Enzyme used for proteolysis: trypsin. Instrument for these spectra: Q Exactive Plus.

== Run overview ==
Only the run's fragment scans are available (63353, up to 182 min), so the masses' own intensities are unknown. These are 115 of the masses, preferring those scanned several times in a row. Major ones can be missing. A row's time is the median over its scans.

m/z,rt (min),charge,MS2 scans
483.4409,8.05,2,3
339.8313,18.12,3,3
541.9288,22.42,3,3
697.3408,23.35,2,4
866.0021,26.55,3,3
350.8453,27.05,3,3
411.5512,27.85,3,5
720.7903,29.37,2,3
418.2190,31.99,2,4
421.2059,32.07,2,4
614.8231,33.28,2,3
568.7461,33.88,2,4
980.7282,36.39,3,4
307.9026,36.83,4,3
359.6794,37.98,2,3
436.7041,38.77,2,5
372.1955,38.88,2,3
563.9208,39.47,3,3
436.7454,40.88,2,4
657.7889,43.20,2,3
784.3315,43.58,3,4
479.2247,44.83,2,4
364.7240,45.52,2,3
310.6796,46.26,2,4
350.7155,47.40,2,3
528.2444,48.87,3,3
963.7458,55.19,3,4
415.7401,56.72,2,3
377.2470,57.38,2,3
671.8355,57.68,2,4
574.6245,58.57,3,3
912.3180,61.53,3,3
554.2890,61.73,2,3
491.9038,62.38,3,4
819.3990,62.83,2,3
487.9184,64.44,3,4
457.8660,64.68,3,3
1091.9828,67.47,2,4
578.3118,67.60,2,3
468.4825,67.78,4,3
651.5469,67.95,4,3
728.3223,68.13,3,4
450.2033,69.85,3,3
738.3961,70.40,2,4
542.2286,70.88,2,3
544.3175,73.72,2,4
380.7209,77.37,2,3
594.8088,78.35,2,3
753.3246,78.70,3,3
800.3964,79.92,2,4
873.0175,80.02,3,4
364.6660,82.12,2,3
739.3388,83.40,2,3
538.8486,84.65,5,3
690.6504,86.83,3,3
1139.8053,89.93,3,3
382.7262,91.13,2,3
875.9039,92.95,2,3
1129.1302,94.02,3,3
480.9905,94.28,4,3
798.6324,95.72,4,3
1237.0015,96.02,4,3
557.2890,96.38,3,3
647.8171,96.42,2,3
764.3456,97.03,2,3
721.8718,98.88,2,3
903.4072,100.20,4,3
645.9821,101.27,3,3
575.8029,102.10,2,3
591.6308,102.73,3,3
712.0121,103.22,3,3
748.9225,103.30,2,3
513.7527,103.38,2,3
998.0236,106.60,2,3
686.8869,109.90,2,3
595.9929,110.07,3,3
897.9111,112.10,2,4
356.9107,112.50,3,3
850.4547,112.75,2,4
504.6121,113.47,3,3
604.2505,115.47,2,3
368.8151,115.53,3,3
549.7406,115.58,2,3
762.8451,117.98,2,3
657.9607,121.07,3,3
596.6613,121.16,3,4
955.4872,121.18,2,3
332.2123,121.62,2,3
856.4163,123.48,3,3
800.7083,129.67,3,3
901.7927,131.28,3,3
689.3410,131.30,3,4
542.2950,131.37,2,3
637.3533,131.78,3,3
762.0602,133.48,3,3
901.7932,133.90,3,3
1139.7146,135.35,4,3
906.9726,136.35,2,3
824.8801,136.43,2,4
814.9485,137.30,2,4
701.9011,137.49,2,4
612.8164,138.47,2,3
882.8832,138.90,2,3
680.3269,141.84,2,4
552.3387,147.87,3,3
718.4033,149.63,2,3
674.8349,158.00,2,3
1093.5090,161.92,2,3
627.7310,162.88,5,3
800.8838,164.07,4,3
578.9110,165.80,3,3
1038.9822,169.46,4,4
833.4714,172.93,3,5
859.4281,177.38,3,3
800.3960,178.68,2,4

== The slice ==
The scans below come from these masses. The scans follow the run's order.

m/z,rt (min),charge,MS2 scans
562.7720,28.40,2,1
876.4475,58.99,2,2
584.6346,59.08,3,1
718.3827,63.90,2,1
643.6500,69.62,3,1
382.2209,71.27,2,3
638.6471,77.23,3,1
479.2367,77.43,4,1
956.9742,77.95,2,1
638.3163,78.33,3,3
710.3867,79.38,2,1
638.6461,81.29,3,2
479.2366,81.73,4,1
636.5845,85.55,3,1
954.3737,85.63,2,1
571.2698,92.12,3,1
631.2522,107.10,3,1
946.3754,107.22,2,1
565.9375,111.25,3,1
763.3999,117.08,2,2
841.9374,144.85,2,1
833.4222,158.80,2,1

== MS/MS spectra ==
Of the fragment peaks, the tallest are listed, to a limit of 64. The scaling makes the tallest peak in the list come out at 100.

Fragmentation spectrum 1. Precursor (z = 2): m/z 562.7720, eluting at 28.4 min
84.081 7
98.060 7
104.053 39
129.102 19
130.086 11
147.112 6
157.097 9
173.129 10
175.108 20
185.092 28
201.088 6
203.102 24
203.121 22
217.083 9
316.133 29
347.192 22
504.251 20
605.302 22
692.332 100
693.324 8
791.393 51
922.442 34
Matched peaks: 104.053 [imm M], 175.108 [a(2)], 185.092 [b(2)-H2O], 203.102 [b(2)], 316.133 [b(3)-H2O], 504.251 [y(4)], 605.302 [y(5)], 692.332 [y(6)], 791.393 [y(7)], 922.442 [y(8)]
Assignment: TTMVSTSQNR - 99%

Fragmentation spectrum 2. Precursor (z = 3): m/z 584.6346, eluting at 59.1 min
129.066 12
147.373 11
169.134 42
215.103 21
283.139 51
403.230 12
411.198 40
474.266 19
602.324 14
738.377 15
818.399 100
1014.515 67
Matched peaks: 215.103 [b(2)], 283.139 [internal PGQ], 403.230 [y(3)], 411.198 [internal PGQQ], 474.266 [y(4)], 602.324 [y(5)], 738.377 [b(7)], 818.399 [y(7)], 1014.515 [y(9)]
Assignment: VDLPGQQPVSEQAQQK - 90%

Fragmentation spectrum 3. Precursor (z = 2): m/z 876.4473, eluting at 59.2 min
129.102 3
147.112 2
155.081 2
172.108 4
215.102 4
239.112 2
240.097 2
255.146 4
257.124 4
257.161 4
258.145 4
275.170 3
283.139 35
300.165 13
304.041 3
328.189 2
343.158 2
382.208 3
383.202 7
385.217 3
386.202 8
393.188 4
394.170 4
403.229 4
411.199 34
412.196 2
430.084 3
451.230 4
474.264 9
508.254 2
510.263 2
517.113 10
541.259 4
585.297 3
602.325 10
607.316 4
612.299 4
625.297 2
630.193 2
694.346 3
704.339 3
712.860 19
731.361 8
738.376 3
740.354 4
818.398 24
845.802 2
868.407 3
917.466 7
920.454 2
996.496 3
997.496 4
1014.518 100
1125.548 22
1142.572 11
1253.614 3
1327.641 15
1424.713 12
The same neutral mass as scan 2, at another charge and at about the same time. Recurring here: that scan's b(2), b(7), y(3), y(4), y(5), y(7) and y(9).
Matched peaks: 129.102 [y(1)-H2O], 147.112 [y(1)], 155.081 [internal PG], 215.102 [b(2)], 257.124 [internal QQ], 257.161 [y(2)-H2O], 258.145 [y(2)-NH3], 275.170 [y(2)], 283.139 [internal PGQ], 328.189 [b(3)], 385.217 [y(3)-H2O], 386.202 [y(3)-NH3], 403.229 [y(3)], 411.199 [internal PGQQ], 474.264 [y(4)], 508.254 [internal PGQQP], 541.259 [internal PVSEQ], 585.297 [y(5)-NH3], 602.325 [y(5)], 607.316 [internal PGQQPV], 612.299 [internal PVSEQA], 704.339 [y(13)-NH3 2+], 712.860 [y(13) 2+], 731.361 [y(6)], 738.376 [b(7)], 818.398 [y(7)], 917.466 [y(8)], 997.496 [y(9)-NH3], 1014.518 [y(9)], 1125.548 [y(10)-NH3], 1142.572 [y(10)], 1253.614 [y(11)-NH3], 1424.713 [y(13)]
Assignment: VDLPGQQPVSEQAQQK - 99%

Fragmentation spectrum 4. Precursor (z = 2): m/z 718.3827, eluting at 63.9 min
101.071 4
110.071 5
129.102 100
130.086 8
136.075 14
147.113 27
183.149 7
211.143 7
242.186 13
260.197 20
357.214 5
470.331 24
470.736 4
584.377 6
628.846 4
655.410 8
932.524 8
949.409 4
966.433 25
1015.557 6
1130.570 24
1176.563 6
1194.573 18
Matched peaks: 129.102 [y(1)-H2O], 130.086 [y(1)-NH3], 136.075 [imm Y], 147.113 [y(1)], 183.149 [internal PI-CO], 211.143 [internal PI], 242.186 [b(2)], 260.197 [y(2)], 357.214 [b(3)], 470.331 [y(4)], 584.377 [y(5)], 655.410 [y(6)], 932.524 [y(8)], 949.409 [b(8)-NH3], 966.433 [b(8)], 1015.557 [y(9)-CH4SO], 1176.563 [b(10)], 1194.573 [y(10)]
Assignment: LKDM(ox)NYANPIIK - 99%

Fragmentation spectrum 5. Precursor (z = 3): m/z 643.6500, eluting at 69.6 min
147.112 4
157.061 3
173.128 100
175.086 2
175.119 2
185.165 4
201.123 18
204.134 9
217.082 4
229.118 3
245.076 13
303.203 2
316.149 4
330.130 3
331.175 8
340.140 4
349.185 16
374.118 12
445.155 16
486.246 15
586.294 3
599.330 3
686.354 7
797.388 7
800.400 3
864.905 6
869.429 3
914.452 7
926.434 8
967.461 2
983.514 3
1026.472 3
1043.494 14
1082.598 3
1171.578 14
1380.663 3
Matched peaks: 147.112 [y(1)], 173.128 [a(2)], 201.123 [b(2)], 217.082 [internal DE-CO], 229.118 [internal LD], 245.076 [internal DE], 316.149 [b(3)], 330.130 [internal EEA], 331.175 [y(2)-H2O], 340.140 [internal HW(ox)], 349.185 [y(2)], 374.118 [internal DEE], 445.155 [internal DEEA], 486.246 [y(3)], 586.294 [y(9) 2+], 599.330 [y(4)], 686.354 [y(5)], 800.400 [y(6)], 864.905 [y(14) 2+], 869.429 [b(8)-NH3], 914.452 [y(7)], 1026.472 [y(8)-NH3], 1043.494 [y(8)], 1171.578 [y(9)]
Assignment: SLDEEAIKENNSIHW(ox)K - 90%

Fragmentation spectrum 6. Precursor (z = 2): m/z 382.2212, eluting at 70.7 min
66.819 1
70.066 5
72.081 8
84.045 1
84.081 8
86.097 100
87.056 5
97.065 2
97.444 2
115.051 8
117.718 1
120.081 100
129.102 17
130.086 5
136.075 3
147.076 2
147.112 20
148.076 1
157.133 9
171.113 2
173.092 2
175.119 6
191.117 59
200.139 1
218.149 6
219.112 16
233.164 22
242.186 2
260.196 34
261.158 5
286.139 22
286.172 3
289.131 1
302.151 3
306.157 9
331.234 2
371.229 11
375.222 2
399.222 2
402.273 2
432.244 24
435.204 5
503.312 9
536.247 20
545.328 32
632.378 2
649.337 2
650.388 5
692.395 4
Matched peaks: 84.081 [imm K-NH3], 86.097 [imm L/I], 120.081 [imm F], 129.102 [y(1)-H2O], 130.086 [y(1)-NH3], 147.112 [y(1)], 171.113 [internal IG], 191.117 [a(2)], 219.112 [b(2)], 233.164 [internal FI-CO], 242.186 [y(2)-H2O], 260.196 [y(2)], 261.158 [internal FI], 286.139 [internal IGD], 375.222 [y(3)], 399.222 [internal IGDI], 432.244 [y(4)], 545.328 [y(5)], 692.395 [y(6)]
Assignment: AFIGDIK - 99%

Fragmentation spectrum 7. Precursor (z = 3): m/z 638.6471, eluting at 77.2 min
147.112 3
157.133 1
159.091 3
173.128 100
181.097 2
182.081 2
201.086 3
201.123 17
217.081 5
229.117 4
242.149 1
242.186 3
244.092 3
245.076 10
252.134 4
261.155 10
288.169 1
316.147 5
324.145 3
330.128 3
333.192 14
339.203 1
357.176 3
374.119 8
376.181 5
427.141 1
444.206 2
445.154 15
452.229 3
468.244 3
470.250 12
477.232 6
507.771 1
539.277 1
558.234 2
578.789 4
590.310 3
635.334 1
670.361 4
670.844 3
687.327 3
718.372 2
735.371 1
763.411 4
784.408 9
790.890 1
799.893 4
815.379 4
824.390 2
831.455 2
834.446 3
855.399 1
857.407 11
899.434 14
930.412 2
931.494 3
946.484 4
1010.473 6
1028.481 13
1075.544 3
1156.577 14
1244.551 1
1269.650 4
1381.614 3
Against scan 5, this peptide measures about 15.01 Da lighter. Recurring here: that scan's b(2), b(3) and y(1). Moved by the same mass, divided by the ion's charge: scan 5's y(7) to 899.434, y(8) to 1028.481, y(9) to 1156.577, y(9) 2+ to 578.789, y(14) 2+ to 857.407.
Matched peaks: 147.112 [y(1)], 159.091 [imm W], 173.128 [a(2)], 201.086 [internal EA], 201.123 [b(2)], 217.081 [internal DE-CO], 229.117 [internal LD], 242.186 [internal IK], 245.076 [internal DE], 316.147 [b(3)], 324.145 [internal HW], 330.128 [internal EEA], 333.192 [y(2)], 374.119 [internal DEE], 445.154 [internal DEEA], 470.250 [y(3)], 578.789 [y(9) 2+], 635.334 [y(10) 2+], 670.361 [y(5)], 670.844 [y(11) 2+], 735.371 [y(12) 2+], 784.408 [y(6)], 790.890 [y(13)-H2O 2+], 799.893 [y(13) 2+], 857.407 [y(14) 2+], 899.434 [y(7)], 1010.473 [y(8)-H2O], 1028.481 [y(8)], 1156.577 [y(9)], 1244.551 [b(11)], 1269.650 [y(10)]
Assignment: SLDEEAIKEN(deam)NSIHWK - 95%; alternatively SLDEEAIKENN(deam)SIHWK - 5%

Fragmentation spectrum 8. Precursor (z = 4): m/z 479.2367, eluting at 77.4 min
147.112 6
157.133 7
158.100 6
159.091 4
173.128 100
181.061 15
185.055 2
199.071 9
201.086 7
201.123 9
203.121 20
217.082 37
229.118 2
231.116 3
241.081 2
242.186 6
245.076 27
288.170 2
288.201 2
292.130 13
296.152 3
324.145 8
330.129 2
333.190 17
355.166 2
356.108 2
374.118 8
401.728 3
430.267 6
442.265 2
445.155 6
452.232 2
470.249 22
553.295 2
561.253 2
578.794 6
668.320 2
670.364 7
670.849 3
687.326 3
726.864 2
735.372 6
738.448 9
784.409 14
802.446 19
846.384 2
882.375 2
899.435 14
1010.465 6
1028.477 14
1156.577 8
The same neutral mass as scan 7, in a different charge state and at about the same time. Recurring here: that scan's y(5), y(6), y(7), y(8), y(9), y(9) 2+, y(11) 2+ and y(12) 2+.
Matched peaks: 147.112 [y(1)], 159.091 [imm W], 173.128 [a(2)], 201.086 [internal EA], 201.123 [b(2)], 217.082 [internal DE-CO], 229.118 [internal LD], 242.186 [internal IK], 245.076 [internal DE], 296.152 [internal HW-CO], 324.145 [internal HW], 330.129 [internal EEA], 333.190 [y(2)], 356.108 [internal DEE-H2O], 374.118 [internal DEE], 442.265 [internal EAIK], 445.155 [internal DEEA], 470.249 [y(3)], 578.794 [y(9) 2+], 670.364 [y(5)], 670.849 [y(11) 2+], 726.864 [y(12)-NH3 2+], 735.372 [y(12) 2+], 784.409 [y(6)], 899.435 [y(7)], 1010.465 [y(8)-H2O], 1028.477 [y(8)], 1156.577 [y(9)]
Assignment: SLDEEAIKEN(deam)NSIHWK - 95%; alternatively SLDEEAIKENN(deam)SIHWK - 5%

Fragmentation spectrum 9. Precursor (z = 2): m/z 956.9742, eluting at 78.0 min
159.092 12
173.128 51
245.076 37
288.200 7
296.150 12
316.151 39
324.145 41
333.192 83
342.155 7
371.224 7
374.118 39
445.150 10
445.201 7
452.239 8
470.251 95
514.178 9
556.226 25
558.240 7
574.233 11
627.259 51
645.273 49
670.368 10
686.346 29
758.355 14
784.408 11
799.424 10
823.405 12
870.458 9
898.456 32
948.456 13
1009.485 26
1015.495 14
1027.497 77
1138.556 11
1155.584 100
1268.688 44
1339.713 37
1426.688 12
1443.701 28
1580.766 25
Compared with scan 8, the neutral mass is about 0.98 Da lighter. Shared peaks include that scan's y(2), y(3), y(5) and y(6). Shifted by that mass: scan 8's y(7) to 898.456, y(8) to 1027.497, y(9) to 1155.584.
Matched peaks: 159.092 [imm W], 173.128 [a(2)], 245.076 [internal DE], 296.150 [internal HW-CO], 316.151 [b(3)], 324.145 [internal HW], 333.192 [y(2)], 374.118 [internal DEE], 452.239 [y(3)-H2O], 470.251 [y(3)], 556.226 [b(5)-H2O], 574.233 [b(5)], 627.259 [b(6)-H2O], 645.273 [b(6)], 670.368 [y(5)], 758.355 [b(7)], 784.408 [y(6)], 898.456 [y(7)], 948.456 [parent-NH3 2+], 1009.485 [y(8)-H2O], 1015.495 [b(9)], 1027.497 [y(8)], 1138.556 [y(9)-NH3], 1155.584 [y(9)], 1268.688 [y(10)], 1339.713 [y(11)], 1426.688 [b(13)-NH3], 1443.701 [b(13)], 1580.766 [b(14)]
Assignment: SLDEEAIKENNSIHWK - 99%

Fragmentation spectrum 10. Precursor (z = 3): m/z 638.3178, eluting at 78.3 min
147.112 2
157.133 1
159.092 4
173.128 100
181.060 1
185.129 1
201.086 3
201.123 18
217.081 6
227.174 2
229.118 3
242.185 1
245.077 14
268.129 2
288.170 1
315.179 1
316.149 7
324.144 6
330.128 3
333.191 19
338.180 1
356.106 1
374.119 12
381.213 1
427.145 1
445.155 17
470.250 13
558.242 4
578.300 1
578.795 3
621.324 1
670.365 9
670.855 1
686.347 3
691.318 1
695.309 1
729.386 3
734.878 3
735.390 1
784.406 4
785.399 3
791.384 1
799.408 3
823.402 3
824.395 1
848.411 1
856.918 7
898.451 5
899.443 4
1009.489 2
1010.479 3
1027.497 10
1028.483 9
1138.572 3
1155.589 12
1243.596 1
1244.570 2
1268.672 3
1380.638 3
Same neutral mass as scan 9, at another charge and at about the same time. Recurring here: that scan's y(2), y(3), y(5), y(6), y(7), y(8), y(9) and y(10).
Matched peaks: 147.112 [y(1)], 157.133 [internal AI-CO], 159.092 [imm W], 173.128 [a(2)], 185.129 [internal AI], 201.086 [internal EA], 201.123 [b(2)], 217.081 [internal DE-CO], 229.118 [internal LD], 242.185 [internal IK], 245.077 [internal DE], 315.179 [y(2)-H2O], 316.149 [b(3)], 324.144 [internal HW], 330.128 [internal EEA], 333.191 [y(2)], 338.180 [internal SIH], 356.106 [internal DEE-H2O], 374.119 [internal DEE], 445.155 [internal DEEA], 470.250 [y(3)], 578.300 [y(9) 2+], 670.365 [y(5)], 734.878 [y(12) 2+], 784.406 [y(6)], 799.408 [y(13) 2+], 856.918 [y(14) 2+], 898.451 [y(7)], 1009.489 [y(8)-H2O], 1027.497 [y(8)], 1138.572 [y(9)-NH3], 1155.589 [y(9)], 1268.672 [y(10)]
Assignment: SLDEEAIKENNSIHWK - 99%

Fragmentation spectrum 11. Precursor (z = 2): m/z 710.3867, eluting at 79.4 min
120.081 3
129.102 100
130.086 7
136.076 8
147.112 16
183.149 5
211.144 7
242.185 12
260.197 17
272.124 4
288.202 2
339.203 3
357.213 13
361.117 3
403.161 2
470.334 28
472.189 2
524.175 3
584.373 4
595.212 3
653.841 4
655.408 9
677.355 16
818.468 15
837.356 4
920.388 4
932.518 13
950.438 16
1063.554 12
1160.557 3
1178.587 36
Relative to scan 4, the neutral mass is about 15.99 Da lighter. Shared peaks include that scan's b(2), b(3), y(1), y(2), y(4), y(5), y(6) and y(8). Shifted by that mass: scan 4's b(8) to 950.438, b(10) to 1160.557, y(10) to 1178.587.
Matched peaks: 129.102 [y(1)-H2O], 130.086 [y(1)-NH3], 136.076 [imm Y], 147.112 [y(1)], 183.149 [internal PI-CO], 211.144 [internal PI], 242.185 [b(2)], 260.197 [y(2)], 339.203 [b(3)-H2O], 357.213 [b(3)], 361.117 [internal DMN], 470.334 [y(4)], 524.175 [internal DMNY], 584.373 [y(5)], 653.841 [y(11) 2+], 655.408 [y(6)], 818.468 [y(7)], 932.518 [y(8)], 950.438 [b(8)], 1063.554 [y(9)], 1160.557 [b(10)], 1178.587 [y(10)]
Assignment: LKDMNYANPIIK - 99%

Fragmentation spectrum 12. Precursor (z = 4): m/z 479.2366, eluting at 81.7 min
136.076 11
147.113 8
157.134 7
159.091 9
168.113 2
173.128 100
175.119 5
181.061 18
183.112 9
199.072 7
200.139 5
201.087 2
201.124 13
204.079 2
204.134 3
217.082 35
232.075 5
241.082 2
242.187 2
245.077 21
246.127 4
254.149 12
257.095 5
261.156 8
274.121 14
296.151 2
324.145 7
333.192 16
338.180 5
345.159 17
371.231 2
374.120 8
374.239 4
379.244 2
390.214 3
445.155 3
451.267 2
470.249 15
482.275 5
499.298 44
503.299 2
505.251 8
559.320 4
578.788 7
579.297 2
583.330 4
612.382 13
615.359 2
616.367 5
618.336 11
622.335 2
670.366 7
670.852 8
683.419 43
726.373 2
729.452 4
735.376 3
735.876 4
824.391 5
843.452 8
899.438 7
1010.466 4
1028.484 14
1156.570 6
The same precursor as scan 8, but 4 min later. Recurring here: that scan's y(3), y(5), y(7), y(8), y(9), y(9) 2+, y(11) 2+ and y(12) 2+.
Matched peaks: 147.113 [y(1)], 159.091 [imm W], 173.128 [a(2)], 183.112 [b(2)-H2O], 201.124 [b(2)], 333.192 [y(2)], 338.180 [internal SIH], 371.231 [internal IKE], 374.120 [internal DEE], 445.155 [internal DEEA], 470.249 [y(3)], 578.788 [y(9) 2+], 583.330 [y(4)], 670.366 [y(5)], 670.852 [y(11) 2+], 726.373 [y(12)-H2O 2+], 735.376 [y(12) 2+], 735.876 [y(12) 2+ isotope], 899.438 [y(7)], 1010.466 [y(8)-H2O], 1028.484 [y(8)], 1156.570 [y(9)]
Assignment: SLDEEAIKEN(deam)NSIHWK - 60%; alternatively SLDEEAIKENN(deam)SIHWK - 35%

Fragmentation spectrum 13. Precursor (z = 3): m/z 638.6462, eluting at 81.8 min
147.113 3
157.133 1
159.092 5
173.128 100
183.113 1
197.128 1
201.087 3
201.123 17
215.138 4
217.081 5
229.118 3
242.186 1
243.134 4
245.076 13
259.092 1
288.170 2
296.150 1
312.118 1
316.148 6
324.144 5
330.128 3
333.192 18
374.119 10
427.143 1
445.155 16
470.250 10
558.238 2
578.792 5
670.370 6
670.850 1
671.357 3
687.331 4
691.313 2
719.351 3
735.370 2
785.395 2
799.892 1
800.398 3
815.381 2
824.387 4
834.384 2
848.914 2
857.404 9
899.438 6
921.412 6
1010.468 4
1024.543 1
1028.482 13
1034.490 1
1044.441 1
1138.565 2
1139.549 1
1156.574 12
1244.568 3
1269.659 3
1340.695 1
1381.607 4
The same neutral mass as scan 8, in a different charge state, but 4 min later. A modification may sit on another residue here, which would move the fragments between the two sites. Recurring here: scan 8's y(3), y(5), y(7), y(8), y(9), y(9) 2+, y(11) 2+ and y(12) 2+.
Matched peaks: 147.113 [y(1)], 159.092 [imm W], 173.128 [a(2)], 183.113 [b(2)-H2O], 201.087 [internal EA], 201.123 [b(2)], 217.081 [internal DE-CO], 229.118 [internal LD], 242.186 [internal IK], 245.076 [internal DE], 259.092 [internal EE], 296.150 [internal HW-CO], 312.118 [internal EEA-H2O], 316.148 [b(3)], 324.144 [internal HW], 330.128 [internal EEA], 333.192 [y(2)], 374.119 [internal DEE], 445.155 [internal DEEA], 470.250 [y(3)], 578.792 [y(9) 2+], 670.370 [y(5)], 670.850 [y(11) 2+], 735.370 [y(12) 2+], 785.395 [y(6)], 799.892 [y(13) 2+], 857.404 [y(14) 2+], 899.438 [y(7)], 1010.468 [y(8)-H2O], 1028.482 [y(8)], 1138.565 [y(9)-H2O], 1139.549 [y(9)-NH3], 1156.574 [y(9)], 1244.568 [b(11)], 1269.659 [y(10)], 1340.695 [y(11)]
Assignment: SLDEEAIKENN(deam)SIHWK - 95%

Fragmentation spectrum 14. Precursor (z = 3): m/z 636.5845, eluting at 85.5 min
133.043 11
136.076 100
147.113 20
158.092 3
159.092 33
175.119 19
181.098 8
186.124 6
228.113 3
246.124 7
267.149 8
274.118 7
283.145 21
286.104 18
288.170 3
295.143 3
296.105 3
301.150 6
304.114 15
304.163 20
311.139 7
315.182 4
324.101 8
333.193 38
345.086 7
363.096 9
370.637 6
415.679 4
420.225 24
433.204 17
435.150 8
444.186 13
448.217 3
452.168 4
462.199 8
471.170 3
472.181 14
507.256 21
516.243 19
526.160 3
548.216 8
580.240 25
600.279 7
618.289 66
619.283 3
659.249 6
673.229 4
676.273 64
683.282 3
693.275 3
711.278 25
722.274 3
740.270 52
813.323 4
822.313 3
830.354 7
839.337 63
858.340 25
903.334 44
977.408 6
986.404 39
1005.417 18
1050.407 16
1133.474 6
Matched peaks: 133.043 [imm C(cam)], 136.076 [imm Y], 158.092 [y(1)-NH3], 175.119 [y(1)], 186.124 [b(2)], 267.149 [internal FF-CO], 283.145 [b(3)-H2O], 295.143 [internal FF], 296.105 [internal C(cam)Y-CO], 301.150 [b(3)], 304.163 [y(2)], 311.139 [internal YF], 324.101 [internal C(cam)Y], 345.086 [internal DSC(cam)-H2O], 363.096 [internal DSC(cam)], 370.637 [y(5) 2+], 433.204 [y(3)], 452.168 [y(6) 2+], 471.170 [internal C(cam)YF], 516.243 [y(4)-CH4SO], 526.160 [internal DSC(cam)Y], 548.216 [b(5)], 580.240 [y(4)], 676.273 [y(5)-CH4SO], 683.282 [a(6)], 693.275 [b(6)-H2O], 711.278 [b(6)], 740.270 [y(5)], 830.354 [a(7)], 839.337 [y(6)-CH4SO], 858.340 [b(7)], 903.334 [y(6)], 986.404 [y(7)-CH4SO], 1005.417 [b(8)], 1050.407 [y(7)], 1133.474 [y(8)-CH4SO]
Assignment: GKDSC(cam)YFFYC(cam)M(ox)EER - 99%

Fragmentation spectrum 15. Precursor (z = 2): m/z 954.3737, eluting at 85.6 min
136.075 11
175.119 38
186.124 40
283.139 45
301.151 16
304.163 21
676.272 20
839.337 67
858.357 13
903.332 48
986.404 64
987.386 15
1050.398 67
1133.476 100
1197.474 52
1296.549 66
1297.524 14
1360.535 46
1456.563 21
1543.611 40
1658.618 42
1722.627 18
Same neutral mass as scan 14, at another charge and at about the same time. Shared peaks include scan 14's b(2), b(3), y(1), y(2), y(6) and y(7).
Matched peaks: 136.075 [imm Y], 175.119 [y(1)], 186.124 [b(2)], 283.139 [b(3)-H2O], 301.151 [b(3)], 304.163 [y(2)], 676.272 [y(5)-CH4SO], 839.337 [y(6)-CH4SO], 903.332 [y(6)], 986.404 [y(7)-CH4SO], 1050.398 [y(7)], 1133.476 [y(8)-CH4SO], 1197.474 [y(8)], 1360.535 [y(9)], 1456.563 [y(10)-CH4SO], 1658.618 [y(12)-CH4SO], 1722.627 [y(12)]
Assignment: GKDSC(cam)YFFYC(cam)M(ox)EER - 99%

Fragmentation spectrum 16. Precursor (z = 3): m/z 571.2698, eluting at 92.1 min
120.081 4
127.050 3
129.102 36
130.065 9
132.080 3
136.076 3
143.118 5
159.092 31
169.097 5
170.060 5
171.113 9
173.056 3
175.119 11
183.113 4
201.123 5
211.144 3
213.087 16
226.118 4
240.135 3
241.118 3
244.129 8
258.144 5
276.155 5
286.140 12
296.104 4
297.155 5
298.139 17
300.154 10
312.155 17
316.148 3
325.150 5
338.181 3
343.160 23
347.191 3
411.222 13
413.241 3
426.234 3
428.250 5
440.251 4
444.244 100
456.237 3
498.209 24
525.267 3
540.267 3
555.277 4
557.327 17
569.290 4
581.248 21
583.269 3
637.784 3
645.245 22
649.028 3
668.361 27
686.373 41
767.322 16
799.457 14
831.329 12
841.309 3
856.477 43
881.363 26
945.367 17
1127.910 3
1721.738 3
Matched peaks: 136.076 [imm Y], 159.092 [imm W], 175.119 [y(1)], 201.123 [a(2)], 312.155 [internal PDV], 338.181 [y(2)], 411.222 [internal PDVV], 440.251 [internal KPDV], 498.209 [y(3)], 525.267 [b(9)-H2O 2+], 569.290 [b(5)], 581.248 [y(4)-CH4SO], 645.245 [y(4)], 668.361 [b(6)], 767.322 [y(5)-CH4SO], 831.329 [y(5)], 881.363 [y(6)-CH4SO], 945.367 [y(6)]
Assignment: LDKPDVVNWM(ox)C(cam)YR - 99%

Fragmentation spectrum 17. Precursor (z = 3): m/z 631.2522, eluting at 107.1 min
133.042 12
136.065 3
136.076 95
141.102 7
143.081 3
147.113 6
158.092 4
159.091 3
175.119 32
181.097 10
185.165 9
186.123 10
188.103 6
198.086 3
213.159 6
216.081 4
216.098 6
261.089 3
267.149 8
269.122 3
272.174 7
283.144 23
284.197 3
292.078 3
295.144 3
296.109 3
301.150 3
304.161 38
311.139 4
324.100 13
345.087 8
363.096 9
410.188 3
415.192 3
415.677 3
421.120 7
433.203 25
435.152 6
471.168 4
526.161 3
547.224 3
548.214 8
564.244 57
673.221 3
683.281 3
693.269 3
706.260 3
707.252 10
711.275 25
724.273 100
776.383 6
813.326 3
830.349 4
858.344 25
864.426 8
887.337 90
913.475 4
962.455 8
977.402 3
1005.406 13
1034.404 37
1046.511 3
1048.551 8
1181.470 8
Relative to scan 14, the neutral mass is about 16.00 Da lighter. Recurring here: that scan's b(3), b(5), b(6), b(7), b(8), y(1), y(2) and y(3). Moved by the same mass: scan 14's y(4) to 564.244, y(5) to 724.273, y(6) to 887.337, y(7) to 1034.404.
Matched peaks: 133.042 [imm C(cam)], 136.076 [imm Y], 158.092 [y(1)-NH3], 175.119 [y(1)], 186.123 [b(2)], 261.089 [internal ME], 267.149 [internal FF-CO], 283.144 [internal YF-CO], 292.078 [internal C(cam)M], 295.144 [internal FF], 301.150 [b(3)], 304.161 [y(2)], 311.139 [internal YF], 324.100 [internal C(cam)Y], 345.087 [internal DSC(cam)-H2O], 363.096 [internal DSC(cam)], 415.192 [y(3)-H2O], 421.120 [internal C(cam)ME], 433.203 [y(3)], 471.168 [internal C(cam)YF], 526.161 [internal DSC(cam)Y], 548.214 [b(5)], 564.244 [y(4)], 683.281 [a(6)], 693.269 [b(6)-H2O], 706.260 [y(5)-H2O], 707.252 [y(5)-NH3], 711.275 [b(6)], 724.273 [y(5)], 830.349 [a(7)], 858.344 [b(7)], 887.337 [y(6)], 1005.406 [b(8)], 1034.404 [y(7)], 1181.470 [y(8)]
Assignment: GKDSC(cam)YFFYC(cam)MEER - 99%

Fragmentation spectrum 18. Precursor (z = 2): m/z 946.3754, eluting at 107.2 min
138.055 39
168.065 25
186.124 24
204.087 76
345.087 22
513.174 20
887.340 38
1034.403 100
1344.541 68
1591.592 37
The same neutral mass as scan 17, at another charge and at about the same time. Shared peaks include scan 17's b(2), y(6) and y(7).
Matched peaks: 186.124 [b(2)], 887.340 [y(6)], 1034.403 [y(7)], 1344.541 [y(9)], 1591.592 [y(11)]
Assignment: GKDSC(cam)YFFYC(cam)MEER - 90%

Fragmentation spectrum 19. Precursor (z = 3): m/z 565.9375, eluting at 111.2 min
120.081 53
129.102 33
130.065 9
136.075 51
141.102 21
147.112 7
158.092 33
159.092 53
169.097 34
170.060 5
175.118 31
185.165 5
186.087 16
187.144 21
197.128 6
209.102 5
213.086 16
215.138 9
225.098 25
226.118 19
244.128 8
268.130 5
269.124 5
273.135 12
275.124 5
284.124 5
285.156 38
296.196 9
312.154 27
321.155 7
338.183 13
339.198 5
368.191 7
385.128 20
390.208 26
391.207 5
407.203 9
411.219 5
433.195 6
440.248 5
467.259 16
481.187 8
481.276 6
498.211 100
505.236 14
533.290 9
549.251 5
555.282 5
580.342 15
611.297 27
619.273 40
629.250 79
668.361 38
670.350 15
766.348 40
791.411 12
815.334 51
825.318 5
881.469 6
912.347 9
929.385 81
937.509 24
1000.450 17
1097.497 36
Relative to scan 16, the neutral mass is about 16.00 Da lighter. Shared peaks include scan 16's b(6), y(1), y(2) and y(3). Shifted by that mass: scan 16's y(4) to 629.250, y(5) to 815.334, y(6) to 929.385.
Matched peaks: 136.075 [imm Y], 158.092 [y(1)-NH3], 159.092 [imm W], 175.118 [y(1)], 213.086 [internal PD], 244.128 [internal DK], 312.154 [internal PDV], 321.155 [y(2)-NH3], 338.183 [y(2)], 339.198 [b(3)-H2O], 440.248 [internal KPDV], 481.187 [y(3)-NH3], 498.211 [y(3)], 629.250 [y(4)], 668.361 [b(6)], 815.334 [y(5)], 881.469 [b(8)], 912.347 [y(6)-NH3], 929.385 [y(6)]
Assignment: LDKPDVVNWMC(cam)YR - 99%

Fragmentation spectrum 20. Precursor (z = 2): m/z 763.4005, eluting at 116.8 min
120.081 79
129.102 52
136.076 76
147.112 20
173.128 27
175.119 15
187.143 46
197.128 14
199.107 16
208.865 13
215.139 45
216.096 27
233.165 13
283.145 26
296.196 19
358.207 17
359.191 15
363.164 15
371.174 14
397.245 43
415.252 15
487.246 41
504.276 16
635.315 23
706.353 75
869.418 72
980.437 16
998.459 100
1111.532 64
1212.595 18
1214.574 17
Matched peaks: 129.102 [y(1)-H2O], 136.076 [imm Y], 147.112 [y(1)], 173.128 [a(2)], 187.143 [internal LT-CO], 197.128 [internal LT-H2O], 215.139 [internal LT], 296.196 [b(3)-H2O], 358.207 [y(3)-H2O], 359.191 [y(3)-NH3], 397.245 [b(4)-H2O], 415.252 [b(4)], 487.246 [y(4)-NH3], 504.276 [y(4)], 635.315 [y(5)], 706.353 [y(6)], 869.418 [y(7)], 998.459 [y(8)], 1111.532 [y(9)], 1212.595 [y(10)]
Assignment: LSLTLEYAMQQTK - 99%

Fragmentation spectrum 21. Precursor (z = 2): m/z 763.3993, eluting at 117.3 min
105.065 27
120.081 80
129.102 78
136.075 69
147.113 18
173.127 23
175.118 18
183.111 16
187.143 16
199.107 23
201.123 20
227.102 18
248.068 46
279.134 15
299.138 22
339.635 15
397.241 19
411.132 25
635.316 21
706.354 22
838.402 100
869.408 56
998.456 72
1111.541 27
Same precursor as scan 20. Shared peaks include scan 20's y(1), y(5), y(6), y(7), y(8) and y(9).
Matched peaks: 129.102 [y(1)-H2O], 136.075 [imm Y], 147.113 [y(1)], 173.127 [a(2)], 183.111 [b(2)-H2O], 201.123 [b(2)], 397.241 [b(4)-H2O], 635.316 [y(5)], 706.354 [y(6)], 869.408 [y(7)], 998.456 [y(8)], 1111.541 [y(9)]
Assignment: LSLTLEYAMQQTK - 99%

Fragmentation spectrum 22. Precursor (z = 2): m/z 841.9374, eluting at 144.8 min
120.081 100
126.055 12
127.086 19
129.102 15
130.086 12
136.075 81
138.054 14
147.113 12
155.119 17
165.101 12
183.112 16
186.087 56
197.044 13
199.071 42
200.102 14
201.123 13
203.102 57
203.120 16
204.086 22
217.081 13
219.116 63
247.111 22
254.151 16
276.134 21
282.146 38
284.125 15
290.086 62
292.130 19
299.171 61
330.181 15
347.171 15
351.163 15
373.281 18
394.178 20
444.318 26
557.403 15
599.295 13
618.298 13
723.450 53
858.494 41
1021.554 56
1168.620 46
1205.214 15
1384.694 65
Matched peaks: 120.081 [imm F], 129.102 [y(1)-H2O], 130.086 [y(1)-NH3], 136.075 [imm Y], 147.113 [y(1)], 183.112 [internal IS-H2O], 186.087 [b(2)], 199.071 [internal SE-H2O], 201.123 [internal IS], 217.081 [internal SE], 282.146 [b(3)-NH3], 299.171 [b(3)], 373.281 [y(3)], 444.318 [y(4)], 557.403 [y(5)], 858.494 [y(8)], 1021.554 [y(9)], 1168.620 [y(10)], 1384.694 [y(12)]
Assignment: QGISEFYADDIALLK - 99%

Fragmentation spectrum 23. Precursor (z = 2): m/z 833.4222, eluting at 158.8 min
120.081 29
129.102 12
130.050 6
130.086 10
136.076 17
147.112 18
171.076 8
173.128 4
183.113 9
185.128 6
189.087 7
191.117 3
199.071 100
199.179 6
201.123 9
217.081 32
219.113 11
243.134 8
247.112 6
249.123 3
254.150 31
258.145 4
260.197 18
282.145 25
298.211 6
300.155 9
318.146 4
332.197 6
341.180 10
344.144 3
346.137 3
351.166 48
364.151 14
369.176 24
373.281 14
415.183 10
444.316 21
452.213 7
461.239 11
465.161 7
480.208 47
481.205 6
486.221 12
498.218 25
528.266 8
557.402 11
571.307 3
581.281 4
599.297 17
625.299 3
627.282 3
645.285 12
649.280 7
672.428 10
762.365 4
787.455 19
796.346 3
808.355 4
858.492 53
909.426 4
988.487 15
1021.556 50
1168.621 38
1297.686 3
Relative to scan 22, this peptide measures about 17.03 Da lighter. Recurring here: scan 22's y(1), y(3), y(4), y(5), y(8), y(9) and y(10). Shifted by that mass: scan 22's b(3) to 282.145.
Matched peaks: 120.081 [imm F], 129.102 [y(1)-H2O], 130.086 [y(1)-NH3], 136.076 [imm Y], 147.112 [y(1)], 173.128 [internal IS-CO], 183.113 [internal IS-H2O], 185.128 [internal IA], 189.087 [internal SE-CO], 199.071 [internal SE-H2O], 201.123 [internal IS], 217.081 [internal SE], 254.150 [a(3)], 258.145 [internal GIS], 260.197 [y(2)], 282.145 [b(3)], 298.211 [internal IAL], 300.155 [internal DIA], 341.180 [a(4)], 344.144 [internal DDI], 346.137 [internal SEF-H2O], 351.166 [b(4)-H2O], 364.151 [internal SEF], 369.176 [b(4)], 373.281 [y(3)], 415.183 [internal ADDI], 444.316 [y(4)], 465.161 [internal YADD], 480.208 [b(5)-H2O], 498.218 [b(5)], 557.402 [y(5)], 627.282 [b(6)-H2O], 645.285 [b(6)], 672.428 [y(6)], 787.455 [y(7)], 808.355 [b(7)], 858.492 [y(8)], 1021.556 [y(9)], 1168.621 [y(10)]
Assignment: (pyro)-QGISEFYADDIALLK - 99%

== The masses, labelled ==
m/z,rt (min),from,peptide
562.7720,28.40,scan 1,TTMVSTSQNR
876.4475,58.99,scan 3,VDLPGQQPVSEQAQQK
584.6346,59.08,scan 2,VDLPGQQPVSEQAQQK
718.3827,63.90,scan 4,LKDM(ox)NYANPIIK
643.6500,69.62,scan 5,SLDEEAIKENNSIHW(ox)K
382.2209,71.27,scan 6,AFIGDIK
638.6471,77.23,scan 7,SLDEEAIKEN(deam)NSIHWK (site uncertain)
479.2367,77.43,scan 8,SLDEEAIKEN(deam)NSIHWK (site uncertain)
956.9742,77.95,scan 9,SLDEEAIKENNSIHWK
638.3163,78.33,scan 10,SLDEEAIKENNSIHWK
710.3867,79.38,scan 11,LKDMNYANPIIK
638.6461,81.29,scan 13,SLDEEAIKENN(deam)SIHWK
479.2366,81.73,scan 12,SLDEEAIKEN(deam)NSIHWK (site uncertain)
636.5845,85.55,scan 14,GKDSC(cam)YFFYC(cam)M(ox)EER
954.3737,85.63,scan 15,GKDSC(cam)YFFYC(cam)M(ox)EER
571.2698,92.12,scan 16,LDKPDVVNWM(ox)C(cam)YR
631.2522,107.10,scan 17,GKDSC(cam)YFFYC(cam)MEER
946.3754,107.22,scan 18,GKDSC(cam)YFFYC(cam)MEER
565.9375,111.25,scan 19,LDKPDVVNWMC(cam)YR
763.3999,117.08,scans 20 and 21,LSLTLEYAMQQTK
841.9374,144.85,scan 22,QGISEFYADDIALLK
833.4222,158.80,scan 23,(pyro)-QGISEFYADDIALLK